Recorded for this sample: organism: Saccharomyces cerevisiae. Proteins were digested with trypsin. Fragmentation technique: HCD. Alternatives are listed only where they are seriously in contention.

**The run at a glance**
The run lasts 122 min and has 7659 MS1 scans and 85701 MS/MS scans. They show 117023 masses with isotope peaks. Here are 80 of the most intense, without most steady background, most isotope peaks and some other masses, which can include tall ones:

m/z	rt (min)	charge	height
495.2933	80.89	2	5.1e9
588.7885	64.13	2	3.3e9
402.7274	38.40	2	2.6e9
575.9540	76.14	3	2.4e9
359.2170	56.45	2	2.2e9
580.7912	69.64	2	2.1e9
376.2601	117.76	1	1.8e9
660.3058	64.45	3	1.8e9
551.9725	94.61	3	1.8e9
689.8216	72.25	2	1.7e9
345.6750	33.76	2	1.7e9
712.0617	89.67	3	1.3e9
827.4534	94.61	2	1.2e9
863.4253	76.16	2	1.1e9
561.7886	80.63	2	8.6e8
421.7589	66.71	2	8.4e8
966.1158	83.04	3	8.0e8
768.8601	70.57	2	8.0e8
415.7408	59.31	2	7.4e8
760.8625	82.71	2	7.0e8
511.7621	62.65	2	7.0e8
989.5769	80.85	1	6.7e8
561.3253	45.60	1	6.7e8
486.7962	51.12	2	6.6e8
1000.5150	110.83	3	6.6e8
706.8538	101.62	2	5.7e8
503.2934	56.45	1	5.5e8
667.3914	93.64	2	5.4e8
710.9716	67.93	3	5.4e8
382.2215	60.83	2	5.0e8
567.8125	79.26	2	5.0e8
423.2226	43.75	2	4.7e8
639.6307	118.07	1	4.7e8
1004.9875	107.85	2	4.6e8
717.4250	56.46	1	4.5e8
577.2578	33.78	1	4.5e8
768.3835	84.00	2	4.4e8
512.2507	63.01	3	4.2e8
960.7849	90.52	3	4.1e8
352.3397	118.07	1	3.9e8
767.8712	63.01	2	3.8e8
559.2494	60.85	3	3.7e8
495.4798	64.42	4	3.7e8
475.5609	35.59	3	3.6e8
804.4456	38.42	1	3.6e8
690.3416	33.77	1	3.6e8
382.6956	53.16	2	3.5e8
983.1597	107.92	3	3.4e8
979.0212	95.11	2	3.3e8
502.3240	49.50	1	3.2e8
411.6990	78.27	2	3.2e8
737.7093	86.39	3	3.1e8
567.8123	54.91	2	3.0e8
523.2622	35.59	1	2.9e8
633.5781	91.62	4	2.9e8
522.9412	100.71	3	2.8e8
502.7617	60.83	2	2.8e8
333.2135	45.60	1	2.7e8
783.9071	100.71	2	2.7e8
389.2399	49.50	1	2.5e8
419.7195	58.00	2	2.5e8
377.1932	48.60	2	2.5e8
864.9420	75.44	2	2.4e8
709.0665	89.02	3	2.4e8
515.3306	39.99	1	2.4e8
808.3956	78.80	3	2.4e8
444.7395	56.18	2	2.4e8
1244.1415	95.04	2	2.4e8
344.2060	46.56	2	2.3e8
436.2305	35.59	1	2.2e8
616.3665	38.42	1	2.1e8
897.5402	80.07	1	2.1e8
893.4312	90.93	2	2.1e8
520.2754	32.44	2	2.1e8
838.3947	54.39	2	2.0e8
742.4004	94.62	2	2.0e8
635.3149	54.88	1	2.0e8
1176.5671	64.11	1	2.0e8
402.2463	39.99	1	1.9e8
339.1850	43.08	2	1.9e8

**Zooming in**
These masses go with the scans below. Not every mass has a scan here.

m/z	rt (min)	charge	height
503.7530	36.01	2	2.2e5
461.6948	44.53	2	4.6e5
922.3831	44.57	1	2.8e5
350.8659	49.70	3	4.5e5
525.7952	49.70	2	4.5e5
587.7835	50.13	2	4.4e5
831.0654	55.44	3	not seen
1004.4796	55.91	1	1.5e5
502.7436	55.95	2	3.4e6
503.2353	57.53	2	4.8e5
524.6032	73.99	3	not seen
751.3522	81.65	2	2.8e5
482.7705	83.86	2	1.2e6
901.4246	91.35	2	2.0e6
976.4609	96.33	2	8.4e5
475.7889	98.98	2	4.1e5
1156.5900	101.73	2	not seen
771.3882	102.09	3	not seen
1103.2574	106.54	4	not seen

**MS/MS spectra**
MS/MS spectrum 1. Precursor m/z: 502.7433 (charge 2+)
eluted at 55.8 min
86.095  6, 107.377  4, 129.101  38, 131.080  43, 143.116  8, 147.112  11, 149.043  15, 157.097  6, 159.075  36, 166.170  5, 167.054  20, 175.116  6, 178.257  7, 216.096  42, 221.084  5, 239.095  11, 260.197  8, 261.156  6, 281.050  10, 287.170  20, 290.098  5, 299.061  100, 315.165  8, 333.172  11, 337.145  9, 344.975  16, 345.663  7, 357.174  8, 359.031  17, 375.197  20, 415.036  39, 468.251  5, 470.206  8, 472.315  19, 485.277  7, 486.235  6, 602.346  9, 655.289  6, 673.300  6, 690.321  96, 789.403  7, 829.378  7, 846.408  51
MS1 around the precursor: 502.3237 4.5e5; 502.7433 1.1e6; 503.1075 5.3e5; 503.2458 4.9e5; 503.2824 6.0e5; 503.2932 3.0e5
Fragment annotation:
* 690.321 = y5+
* 846.408 = y7+
* 131.080 = a2+
* 216.096 = b3+
* 129.101 = y1-H2O+
* 159.075 = b2+
* 375.197 = y3+
* 287.170 = a4+
* 147.112 = y1+
* 337.145 = y5-NH3++
* 315.165 = b4+
* 345.663 = y5++
* 829.378 = y7-NH3+
* 261.156 = y2+
* 157.097 = internal-GV
* 673.300 = y5-NH3+
* 486.235 = y4-H2O+
Matches:
1. SAGVWENNK, confident

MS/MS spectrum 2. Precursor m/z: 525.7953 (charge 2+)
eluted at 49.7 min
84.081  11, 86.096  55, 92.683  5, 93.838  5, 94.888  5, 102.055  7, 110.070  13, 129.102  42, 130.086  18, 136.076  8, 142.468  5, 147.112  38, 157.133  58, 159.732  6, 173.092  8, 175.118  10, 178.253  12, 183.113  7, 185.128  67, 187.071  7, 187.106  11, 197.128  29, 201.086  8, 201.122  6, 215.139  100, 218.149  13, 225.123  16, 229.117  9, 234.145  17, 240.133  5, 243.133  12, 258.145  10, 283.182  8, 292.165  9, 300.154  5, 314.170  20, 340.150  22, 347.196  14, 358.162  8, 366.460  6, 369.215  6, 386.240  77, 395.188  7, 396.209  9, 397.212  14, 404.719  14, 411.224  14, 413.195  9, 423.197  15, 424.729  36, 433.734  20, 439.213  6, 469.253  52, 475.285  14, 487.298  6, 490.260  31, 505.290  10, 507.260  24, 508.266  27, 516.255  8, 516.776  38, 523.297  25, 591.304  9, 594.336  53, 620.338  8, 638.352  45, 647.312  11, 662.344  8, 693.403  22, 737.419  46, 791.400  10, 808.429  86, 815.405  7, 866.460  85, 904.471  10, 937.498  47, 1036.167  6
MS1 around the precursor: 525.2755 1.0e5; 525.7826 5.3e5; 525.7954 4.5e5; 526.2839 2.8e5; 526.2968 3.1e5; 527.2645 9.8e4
Fragment annotation:
* 866.460 = y7+
* 185.128 = b2+
* 157.133 = a2+
* 86.096 = imm L/I
* 469.253 = y8++
* 937.498 = y8+
* 737.419 = y6+
* 638.352 = y5+
* 129.102 = y1-H2O+
* 147.112 = y1+
* 424.729 = y7-H2O++
* 314.170 = b3+
* 433.734 = y7++
* 130.086 = y1-NH3+
* 475.285 = y4+
* 347.196 = y3+
* 84.081 = imm K-NH3
* 904.471 = b8+
* 258.145 = y2-H2O+
* 229.117 = internal-EV
* 292.165 = internal-YK
* 201.086 = internal-AE
* 136.076 = imm Y
* 620.338 = y5-H2O+
* 173.092 = internal-AE-CO
* 102.055 = imm E
* 201.122 = internal-EV-CO
* 369.215 = y6++
* 300.154 = internal-AEV
Matches:
1. LAEVYKAEK, confident

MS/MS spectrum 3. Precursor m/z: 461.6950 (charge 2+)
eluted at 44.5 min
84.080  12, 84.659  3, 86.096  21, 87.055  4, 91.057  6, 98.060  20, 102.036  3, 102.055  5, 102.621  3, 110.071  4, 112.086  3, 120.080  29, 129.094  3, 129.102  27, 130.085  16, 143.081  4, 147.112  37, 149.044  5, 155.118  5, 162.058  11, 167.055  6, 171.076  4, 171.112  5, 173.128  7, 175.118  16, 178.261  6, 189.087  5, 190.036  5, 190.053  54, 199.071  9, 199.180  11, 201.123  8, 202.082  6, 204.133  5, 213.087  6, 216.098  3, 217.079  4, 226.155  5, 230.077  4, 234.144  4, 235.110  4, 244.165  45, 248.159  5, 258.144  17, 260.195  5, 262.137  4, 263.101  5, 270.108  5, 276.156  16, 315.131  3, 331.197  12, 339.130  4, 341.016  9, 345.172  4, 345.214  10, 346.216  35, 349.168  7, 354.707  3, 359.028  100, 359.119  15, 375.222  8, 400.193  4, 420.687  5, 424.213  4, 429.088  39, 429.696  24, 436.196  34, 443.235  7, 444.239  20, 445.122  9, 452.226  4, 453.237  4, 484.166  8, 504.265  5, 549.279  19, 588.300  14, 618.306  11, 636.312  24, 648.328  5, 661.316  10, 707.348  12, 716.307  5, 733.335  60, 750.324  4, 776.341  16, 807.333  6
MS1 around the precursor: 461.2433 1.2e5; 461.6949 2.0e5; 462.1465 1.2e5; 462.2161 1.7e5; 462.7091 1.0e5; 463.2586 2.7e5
Fragment annotation:
* 733.335 = y6+
* 190.053 = b1+
* 147.112 = y1+
* 129.102 = y1-H2O+
* 429.696 = p-CH4SO++
* 258.144 = y2-H2O+
* 276.156 = y2+
* 130.085 = y1-NH3+
* 359.119 = internal-DNE
* 84.080 = imm K-NH3
* 162.058 = a1+
* 618.306 = y5+
* 375.222 = y3+
* 484.166 = b4-CH4SO+
* 504.265 = y4+
* 102.055 = imm E
* 716.307 = y6-NH3+
* 87.055 = imm N
Matches:
1. [Acetyl]-M[Oxidation]DNEVEK, confident

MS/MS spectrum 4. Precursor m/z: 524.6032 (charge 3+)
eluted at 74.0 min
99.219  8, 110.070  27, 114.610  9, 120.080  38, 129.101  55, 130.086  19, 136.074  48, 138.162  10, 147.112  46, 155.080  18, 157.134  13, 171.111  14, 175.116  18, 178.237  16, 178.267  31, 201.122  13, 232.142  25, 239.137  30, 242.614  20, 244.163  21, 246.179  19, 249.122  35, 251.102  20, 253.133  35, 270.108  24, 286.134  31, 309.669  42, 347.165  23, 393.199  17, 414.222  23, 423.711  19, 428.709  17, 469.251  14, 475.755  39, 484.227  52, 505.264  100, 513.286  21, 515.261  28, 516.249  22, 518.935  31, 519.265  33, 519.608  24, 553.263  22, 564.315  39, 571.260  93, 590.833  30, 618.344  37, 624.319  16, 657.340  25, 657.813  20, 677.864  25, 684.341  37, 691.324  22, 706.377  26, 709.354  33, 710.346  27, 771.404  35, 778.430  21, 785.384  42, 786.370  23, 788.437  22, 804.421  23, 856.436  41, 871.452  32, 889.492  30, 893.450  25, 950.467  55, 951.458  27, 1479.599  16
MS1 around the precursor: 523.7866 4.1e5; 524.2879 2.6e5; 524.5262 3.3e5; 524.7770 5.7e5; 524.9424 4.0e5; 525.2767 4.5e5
Fragment annotation: no assignments
Matches: none found

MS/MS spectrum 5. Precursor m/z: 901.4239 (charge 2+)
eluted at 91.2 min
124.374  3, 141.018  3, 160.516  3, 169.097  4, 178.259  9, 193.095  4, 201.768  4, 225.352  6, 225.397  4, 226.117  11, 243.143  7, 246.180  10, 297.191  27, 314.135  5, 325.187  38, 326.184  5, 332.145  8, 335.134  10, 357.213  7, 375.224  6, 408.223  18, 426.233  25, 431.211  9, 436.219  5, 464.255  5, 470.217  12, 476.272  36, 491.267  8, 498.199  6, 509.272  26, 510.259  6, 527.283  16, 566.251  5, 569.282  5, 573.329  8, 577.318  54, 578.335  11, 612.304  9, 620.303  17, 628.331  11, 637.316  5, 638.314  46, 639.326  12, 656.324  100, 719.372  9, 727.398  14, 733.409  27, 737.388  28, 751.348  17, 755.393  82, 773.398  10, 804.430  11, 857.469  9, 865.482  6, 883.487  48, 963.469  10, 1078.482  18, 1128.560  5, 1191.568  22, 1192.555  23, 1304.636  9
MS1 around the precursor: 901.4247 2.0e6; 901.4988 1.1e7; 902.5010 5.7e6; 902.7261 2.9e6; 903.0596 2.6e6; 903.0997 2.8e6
Fragment annotation:
* 1191.568 = y10+
* 1078.482 = y9+
* 335.134 = b3+
* 963.469 = y8+
* 1304.636 = y11+
* 573.329 = y5+
* 498.199 = b4+
* 193.095 = a2+
Matches:
1. GYNYILDC[+71.0371]TDSPLTR, fairly confident

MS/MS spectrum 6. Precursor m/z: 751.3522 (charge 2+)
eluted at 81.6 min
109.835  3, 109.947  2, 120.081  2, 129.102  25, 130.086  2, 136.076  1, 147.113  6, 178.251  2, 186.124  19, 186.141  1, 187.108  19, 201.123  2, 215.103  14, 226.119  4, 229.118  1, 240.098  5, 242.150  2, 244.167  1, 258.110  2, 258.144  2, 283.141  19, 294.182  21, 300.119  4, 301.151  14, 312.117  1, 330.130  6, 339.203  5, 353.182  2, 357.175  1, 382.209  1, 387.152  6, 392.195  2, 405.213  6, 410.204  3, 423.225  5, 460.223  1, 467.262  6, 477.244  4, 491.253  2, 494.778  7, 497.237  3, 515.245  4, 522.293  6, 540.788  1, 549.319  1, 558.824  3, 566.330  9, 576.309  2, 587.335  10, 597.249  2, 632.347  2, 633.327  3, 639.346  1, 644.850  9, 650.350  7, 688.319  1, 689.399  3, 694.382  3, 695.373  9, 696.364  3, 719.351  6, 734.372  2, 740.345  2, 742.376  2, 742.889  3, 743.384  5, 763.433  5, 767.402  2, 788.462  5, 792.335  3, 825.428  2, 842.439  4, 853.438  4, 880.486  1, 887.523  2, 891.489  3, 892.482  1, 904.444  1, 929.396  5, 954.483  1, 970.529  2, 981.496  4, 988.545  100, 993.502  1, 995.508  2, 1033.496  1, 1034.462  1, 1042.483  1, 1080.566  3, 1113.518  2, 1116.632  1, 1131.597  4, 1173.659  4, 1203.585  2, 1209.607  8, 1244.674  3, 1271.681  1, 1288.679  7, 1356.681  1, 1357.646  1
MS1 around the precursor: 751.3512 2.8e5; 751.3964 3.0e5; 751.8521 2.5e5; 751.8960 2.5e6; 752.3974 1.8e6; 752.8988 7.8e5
Fragment annotation:
* 129.102 = y1-H2O+
* 147.113 = y1+
* 719.351 = p-CH4SO++
* 929.396 = y9+
* 792.335 = y8+
* 242.150 = b3+
* 130.086 = y1-NH3+
* 258.144 = y2-H2O+
* 1113.518 = y11+
* 1042.483 = y10+
* 460.223 = b5+
Matches:
1. GALM[Oxidation]ALHGEGSGEEK, fairly confident

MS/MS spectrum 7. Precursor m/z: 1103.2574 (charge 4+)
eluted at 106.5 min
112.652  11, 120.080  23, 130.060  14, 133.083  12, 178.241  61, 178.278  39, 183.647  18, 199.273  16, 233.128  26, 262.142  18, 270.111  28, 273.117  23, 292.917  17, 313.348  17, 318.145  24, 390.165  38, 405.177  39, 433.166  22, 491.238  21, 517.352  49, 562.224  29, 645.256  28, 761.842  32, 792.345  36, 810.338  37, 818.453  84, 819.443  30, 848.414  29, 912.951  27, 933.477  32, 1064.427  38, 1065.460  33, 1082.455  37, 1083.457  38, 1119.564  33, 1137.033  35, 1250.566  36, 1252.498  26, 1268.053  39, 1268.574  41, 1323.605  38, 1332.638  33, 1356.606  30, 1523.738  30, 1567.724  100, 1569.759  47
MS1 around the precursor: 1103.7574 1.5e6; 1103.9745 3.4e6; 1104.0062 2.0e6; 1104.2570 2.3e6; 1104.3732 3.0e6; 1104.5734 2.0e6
Fragment annotation:
* 1567.724 = y12+
* 818.453 = y6+
* 517.352 = y4+
* 405.177 = a4+
* 1064.427 = b10-H2O+
* 390.165 = internal-PYE
* 1083.457 = b10+ 13C
* 1082.455 = b10+
* 810.338 = b7+
* 1119.564 = y8+
* 933.477 = y7+
* 848.414 = y13++
* 562.224 = b5+
* 270.111 = b3+
* 645.256 = b6-H2O+
* 318.145 = internal-GPY
* 120.080 = imm F
* 433.166 = b4+
Matches:
1. DGPYETFQGSPASQGILQFDM[Oxidation]WDQKPYGMWDWDTLRK, fairly confident
2. DGPYETFQGSPASQGILQFDMWDQKPYGM[Oxidation]WDWDTLRK, doubtful
Localization is not certain.

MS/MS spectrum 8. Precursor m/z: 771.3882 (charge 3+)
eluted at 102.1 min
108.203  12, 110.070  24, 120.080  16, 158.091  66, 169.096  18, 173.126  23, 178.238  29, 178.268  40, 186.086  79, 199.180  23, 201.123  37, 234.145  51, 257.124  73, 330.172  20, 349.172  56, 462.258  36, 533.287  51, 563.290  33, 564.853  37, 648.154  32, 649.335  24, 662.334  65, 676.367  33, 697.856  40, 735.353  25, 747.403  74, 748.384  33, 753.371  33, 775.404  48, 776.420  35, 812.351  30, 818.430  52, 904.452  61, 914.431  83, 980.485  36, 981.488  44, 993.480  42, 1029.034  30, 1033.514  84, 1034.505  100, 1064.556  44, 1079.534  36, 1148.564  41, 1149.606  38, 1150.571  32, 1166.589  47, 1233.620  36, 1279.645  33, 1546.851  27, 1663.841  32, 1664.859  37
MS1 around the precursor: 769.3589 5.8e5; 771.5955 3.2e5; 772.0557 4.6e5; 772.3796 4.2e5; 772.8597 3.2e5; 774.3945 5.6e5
Fragment annotation:
* 1033.514 = y9+
* 186.086 = b2+
* 257.124 = b3+
* 158.091 = a2+
* 662.334 = y6+
* 904.452 = y8+
* 349.172 = y3+
* 234.145 = y2+
* 533.287 = y5+
* 1166.589 = b12+
* 981.488 = b10+ 13C
* 1148.564 = b12-H2O+
* 201.123 = internal-SI
* 462.258 = y4+
* 980.485 = b10+
* 1233.620 = y11+
* 1663.841 = y15+
* 649.335 = b7+
* 110.070 = imm H
* 173.126 = internal-SI-CO
* 120.080 = imm F
Matches:
1. NAAAIAHPSFVSIEEIEAIDSK, fairly confident

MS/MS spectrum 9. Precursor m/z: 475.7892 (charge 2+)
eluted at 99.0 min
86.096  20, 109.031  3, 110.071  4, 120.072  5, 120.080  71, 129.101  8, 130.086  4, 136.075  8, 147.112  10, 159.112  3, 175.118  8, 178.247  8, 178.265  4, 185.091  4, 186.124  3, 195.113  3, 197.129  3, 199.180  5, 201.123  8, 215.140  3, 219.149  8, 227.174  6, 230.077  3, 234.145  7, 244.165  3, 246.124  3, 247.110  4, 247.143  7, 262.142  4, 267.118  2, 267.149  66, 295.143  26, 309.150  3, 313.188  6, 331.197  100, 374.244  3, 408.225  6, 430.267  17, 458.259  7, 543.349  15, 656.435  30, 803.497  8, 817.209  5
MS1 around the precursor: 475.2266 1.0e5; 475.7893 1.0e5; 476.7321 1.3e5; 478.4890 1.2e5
Fragment annotation:
* 331.197 = y3+
* 120.080 = imm F
* 267.149 = a2+
* 656.435 = y6+
* 295.143 = b2+
* 86.096 = imm L/I
* 430.267 = y4+
* 543.349 = y5+
* 147.112 = y1+
* 129.101 = y1-H2O+
* 803.497 = y7+
* 234.145 = y2+
* 227.174 = internal-LL
* 313.188 = y3-H2O+
* 408.225 = b3+
* 199.180 = internal-LL-CO
* 130.086 = y1-NH3+
* 185.091 = internal-PS
* 374.244 = internal-FLL
* 197.129 = internal-VP
Matches:
1. FFLLVPSK, confident

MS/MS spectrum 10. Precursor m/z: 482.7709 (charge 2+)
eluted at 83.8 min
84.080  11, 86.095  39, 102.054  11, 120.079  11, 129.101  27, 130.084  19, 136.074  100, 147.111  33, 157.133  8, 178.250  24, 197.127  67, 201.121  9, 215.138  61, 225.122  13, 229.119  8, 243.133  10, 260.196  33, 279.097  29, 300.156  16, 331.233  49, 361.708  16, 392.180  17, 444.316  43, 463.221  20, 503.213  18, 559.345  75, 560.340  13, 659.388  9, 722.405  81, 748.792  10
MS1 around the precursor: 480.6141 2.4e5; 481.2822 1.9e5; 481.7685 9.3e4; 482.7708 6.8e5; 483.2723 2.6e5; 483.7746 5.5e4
Fragment annotation:
* 136.074 = imm Y
* 722.405 = y6+
* 559.345 = y5+
* 215.138 = a2+
* 331.233 = y3+
* 444.316 = y4+
* 86.095 = imm L/I
* 147.111 = y1+
* 260.196 = y2+
* 279.097 = internal-YD
* 129.101 = y1-H2O+
* 130.084 = y1-NH3+
* 503.213 = b4-H2O+
* 392.180 = internal-LYD
* 361.708 = y6++
* 300.156 = internal-DIA
* 225.122 = b2-H2O+
* 84.080 = imm K-NH3
* 102.054 = a1+
* 243.133 = b2+
* 201.121 = internal-DI-CO
* 229.119 = internal-DI
Matches:
1. ELYDIALK, confident

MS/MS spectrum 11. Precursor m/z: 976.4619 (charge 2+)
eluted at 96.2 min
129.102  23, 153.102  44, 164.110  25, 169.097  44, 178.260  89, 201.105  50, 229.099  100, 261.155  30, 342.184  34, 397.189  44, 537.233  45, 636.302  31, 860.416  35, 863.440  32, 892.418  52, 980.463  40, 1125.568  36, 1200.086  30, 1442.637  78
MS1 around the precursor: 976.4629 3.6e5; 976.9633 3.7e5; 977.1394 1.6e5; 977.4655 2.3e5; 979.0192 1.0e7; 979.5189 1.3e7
Fragment annotation:
* 229.099 = internal-PM
* 1442.637 = y12+
* 892.418 = y15++
* 201.105 = internal-PM-CO
* 537.233 = y4+
* 397.189 = b4+
* 169.097 = b2+
* 1125.568 = y9+
* 860.416 = y15-CH4SO++
* 342.184 = internal-PMI
* 863.440 = y7+
* 636.302 = y5+
* 261.155 = y2+
* 129.102 = y1-H2O+
Matches:
1. PAPMISDDVYNIVM[Oxidation]ENK, confident

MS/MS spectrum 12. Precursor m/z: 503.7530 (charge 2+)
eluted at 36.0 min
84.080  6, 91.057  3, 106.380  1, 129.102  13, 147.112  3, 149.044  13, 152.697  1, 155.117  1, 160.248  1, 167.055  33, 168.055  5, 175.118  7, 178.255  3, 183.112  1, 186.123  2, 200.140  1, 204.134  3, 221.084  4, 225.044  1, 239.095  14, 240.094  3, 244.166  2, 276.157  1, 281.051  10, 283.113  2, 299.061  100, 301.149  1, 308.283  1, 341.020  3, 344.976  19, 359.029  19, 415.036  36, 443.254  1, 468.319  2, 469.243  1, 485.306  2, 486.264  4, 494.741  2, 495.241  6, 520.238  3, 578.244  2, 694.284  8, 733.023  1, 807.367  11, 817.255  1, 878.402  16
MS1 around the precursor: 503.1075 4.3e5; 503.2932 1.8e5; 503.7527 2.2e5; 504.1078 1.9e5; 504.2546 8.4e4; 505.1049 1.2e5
Fragment annotation:
* 878.402 = y7+
* 807.367 = y6+
* 694.284 = y5+
* 175.118 = y1+
* 495.241 = p-NH3++
* 84.080 = imm K-NH3
* 520.238 = y4+
* 200.140 = b2+
* 183.112 = b2-NH3+
Matches:
1. KALC[+71.0371]ESER, fairly confident

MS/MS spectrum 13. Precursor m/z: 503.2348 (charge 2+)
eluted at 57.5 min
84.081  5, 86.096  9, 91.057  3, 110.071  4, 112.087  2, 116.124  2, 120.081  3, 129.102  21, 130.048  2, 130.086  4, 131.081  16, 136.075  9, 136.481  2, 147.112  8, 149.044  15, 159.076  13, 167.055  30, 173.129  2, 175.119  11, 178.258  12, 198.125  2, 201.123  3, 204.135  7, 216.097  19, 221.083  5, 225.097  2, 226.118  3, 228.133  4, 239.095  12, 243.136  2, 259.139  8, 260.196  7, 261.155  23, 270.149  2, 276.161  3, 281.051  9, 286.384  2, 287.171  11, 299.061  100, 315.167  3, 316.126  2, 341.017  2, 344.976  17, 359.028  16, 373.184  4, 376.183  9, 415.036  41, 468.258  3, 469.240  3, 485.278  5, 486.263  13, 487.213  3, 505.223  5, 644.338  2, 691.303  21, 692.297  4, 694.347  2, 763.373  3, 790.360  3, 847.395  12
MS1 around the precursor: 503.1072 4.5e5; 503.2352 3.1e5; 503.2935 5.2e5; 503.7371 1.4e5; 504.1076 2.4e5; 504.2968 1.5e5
Compared with scan 1, the neutral mass is about 0.98 Da heavier. Recurring here: that scan's b2+, b3+, b4+, y1+ and y2+. Moved by the same mass: scan 1's y3+ to 376.183, y5+ to 691.303, y7+ to 847.395.
Fragment annotation:
* 261.155 = y2+
* 691.303 = y5+
* 129.102 = y1-H2O+
* 216.097 = b3+
* 131.081 = a2+
* 159.076 = b2+
* 847.395 = y7+
* 287.171 = a4+
* 376.183 = y3+
* 147.112 = y1+
* 84.081 = imm K-NH3
* 505.223 = y4+
* 130.086 = y1-NH3+
* 228.133 = internal-AGV
* 487.213 = y4-H2O+
* 315.167 = b4+
Matches:
1. SAGVWEN[Deamidated]NK, fairly confident

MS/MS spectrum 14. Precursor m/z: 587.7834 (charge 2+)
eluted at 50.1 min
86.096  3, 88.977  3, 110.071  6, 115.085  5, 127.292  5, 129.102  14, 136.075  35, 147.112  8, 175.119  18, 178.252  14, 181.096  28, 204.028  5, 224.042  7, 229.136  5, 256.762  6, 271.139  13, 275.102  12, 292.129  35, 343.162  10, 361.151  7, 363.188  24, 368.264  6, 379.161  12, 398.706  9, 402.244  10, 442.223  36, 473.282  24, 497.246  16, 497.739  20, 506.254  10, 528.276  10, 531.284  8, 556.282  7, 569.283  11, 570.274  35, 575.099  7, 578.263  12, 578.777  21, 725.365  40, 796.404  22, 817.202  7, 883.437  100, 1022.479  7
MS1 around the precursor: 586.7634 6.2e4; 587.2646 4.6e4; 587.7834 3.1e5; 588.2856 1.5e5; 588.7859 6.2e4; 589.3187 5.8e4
Fragment annotation:
* 883.437 = y8+
* 725.365 = y6+
* 442.223 = y8++
* 292.129 = b2+
* 136.075 = imm Y
* 473.282 = y4+
* 363.188 = y6++
* 796.404 = y7+
* 578.777 = p-H2O++
* 497.739 = y9-NH3++
* 175.119 = y1+
* 497.246 = y9-H2O++
* 275.102 = b2-NH3+
* 379.161 = b3+
* 402.244 = y3+
* 506.254 = y9++
* 398.706 = y7++
* 361.151 = b3-H2O+
* 110.071 = imm H
* 86.096 = imm L/I
Matches:
1. YQSAHDAINR, confident

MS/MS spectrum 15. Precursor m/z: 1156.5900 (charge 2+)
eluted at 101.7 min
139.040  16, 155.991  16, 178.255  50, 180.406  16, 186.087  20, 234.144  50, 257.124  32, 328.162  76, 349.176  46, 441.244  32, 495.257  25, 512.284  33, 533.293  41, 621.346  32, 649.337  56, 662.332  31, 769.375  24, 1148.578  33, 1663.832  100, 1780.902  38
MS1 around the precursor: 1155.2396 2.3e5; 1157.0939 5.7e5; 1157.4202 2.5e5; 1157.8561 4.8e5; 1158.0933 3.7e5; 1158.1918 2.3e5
The same neutral mass as scan 8, at another charge and at about the same time. Recurring here: scan 8's b2+, b3+, b7+, y2+, y3+, y5+, y6+ and y15+.
Fragment annotation:
* 1663.832 = y15+
* 328.162 = b4+
* 649.337 = b7+
* 234.144 = y2+
* 349.176 = y3+
* 533.293 = y5+
* 1148.578 = b12-H2O+
* 512.284 = b6+
* 441.244 = b5+
* 621.346 = a7+
* 257.124 = b3+
* 662.332 = y6+
* 495.257 = b6-NH3+
* 769.375 = b15++
* 186.087 = b2+
Matches:
1. NAAAIAHPSFVSIEEIEAIDSK, confident

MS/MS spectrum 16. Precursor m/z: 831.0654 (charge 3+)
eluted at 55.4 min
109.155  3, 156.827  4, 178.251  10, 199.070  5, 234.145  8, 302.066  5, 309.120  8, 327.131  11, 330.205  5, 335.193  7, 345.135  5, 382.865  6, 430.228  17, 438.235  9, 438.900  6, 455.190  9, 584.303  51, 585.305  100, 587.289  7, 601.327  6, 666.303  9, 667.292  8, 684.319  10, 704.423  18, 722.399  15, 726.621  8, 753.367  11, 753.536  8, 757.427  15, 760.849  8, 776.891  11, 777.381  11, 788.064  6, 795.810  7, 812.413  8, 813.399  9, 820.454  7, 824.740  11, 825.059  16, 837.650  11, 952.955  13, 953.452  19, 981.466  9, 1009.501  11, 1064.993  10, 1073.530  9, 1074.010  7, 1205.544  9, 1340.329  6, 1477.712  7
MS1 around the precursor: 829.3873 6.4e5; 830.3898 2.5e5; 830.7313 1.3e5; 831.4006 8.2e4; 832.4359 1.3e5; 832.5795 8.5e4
Fragment annotation:
* 953.452 = y18++ 13C
* 825.059 = p-NH3+++
* 952.955 = y18++
* 327.131 = b3-H2O+
* 824.740 = p-H2O+++
* 776.891 = y15++
* 1009.501 = y19++
* 981.466 = y10+
* 455.190 = b4-H2O+
* 1073.530 = y20++
* 1205.544 = y12+
* 234.145 = y2+
* 335.193 = y3+
* 199.070 = b2-H2O+
* 345.135 = b3+
Matches:
1. ESQQLSQHPHISHGSAC[+71.0371]ASVTSK via the M+1 peak, fairly confident

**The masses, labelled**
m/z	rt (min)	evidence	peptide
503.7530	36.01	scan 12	KALC[+71.0371]ESER
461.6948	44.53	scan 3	[Acetyl]-M[Oxidation]DNEVEK
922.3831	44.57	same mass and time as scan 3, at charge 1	[Acetyl]-M[Oxidation]DNEVEK
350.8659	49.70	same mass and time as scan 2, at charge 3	LAEVYKAEK
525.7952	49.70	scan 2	LAEVYKAEK
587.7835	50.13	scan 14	YQSAHDAINR
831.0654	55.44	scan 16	ESQQLSQHPHISHGSAC[+71.0371]ASVTSK via the M+1 peak
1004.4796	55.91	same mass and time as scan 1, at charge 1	SAGVWENNK
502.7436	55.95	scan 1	SAGVWENNK
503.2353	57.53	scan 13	SAGVWEN[Deamidated]NK
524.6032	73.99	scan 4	no label
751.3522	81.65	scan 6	GALM[Oxidation]ALHGEGSGEEK
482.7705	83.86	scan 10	ELYDIALK
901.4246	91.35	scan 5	GYNYILDC[+71.0371]TDSPLTR
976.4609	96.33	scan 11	PAPMISDDVYNIVM[Oxidation]ENK
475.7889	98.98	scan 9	FFLLVPSK
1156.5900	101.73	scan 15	NAAAIAHPSFVSIEEIEAIDSK
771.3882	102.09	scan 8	NAAAIAHPSFVSIEEIEAIDSK
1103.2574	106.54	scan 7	DGPYETFQGSPASQGILQFDM[Oxidation]WDQKPYGMWDWDTLRK (site uncertain)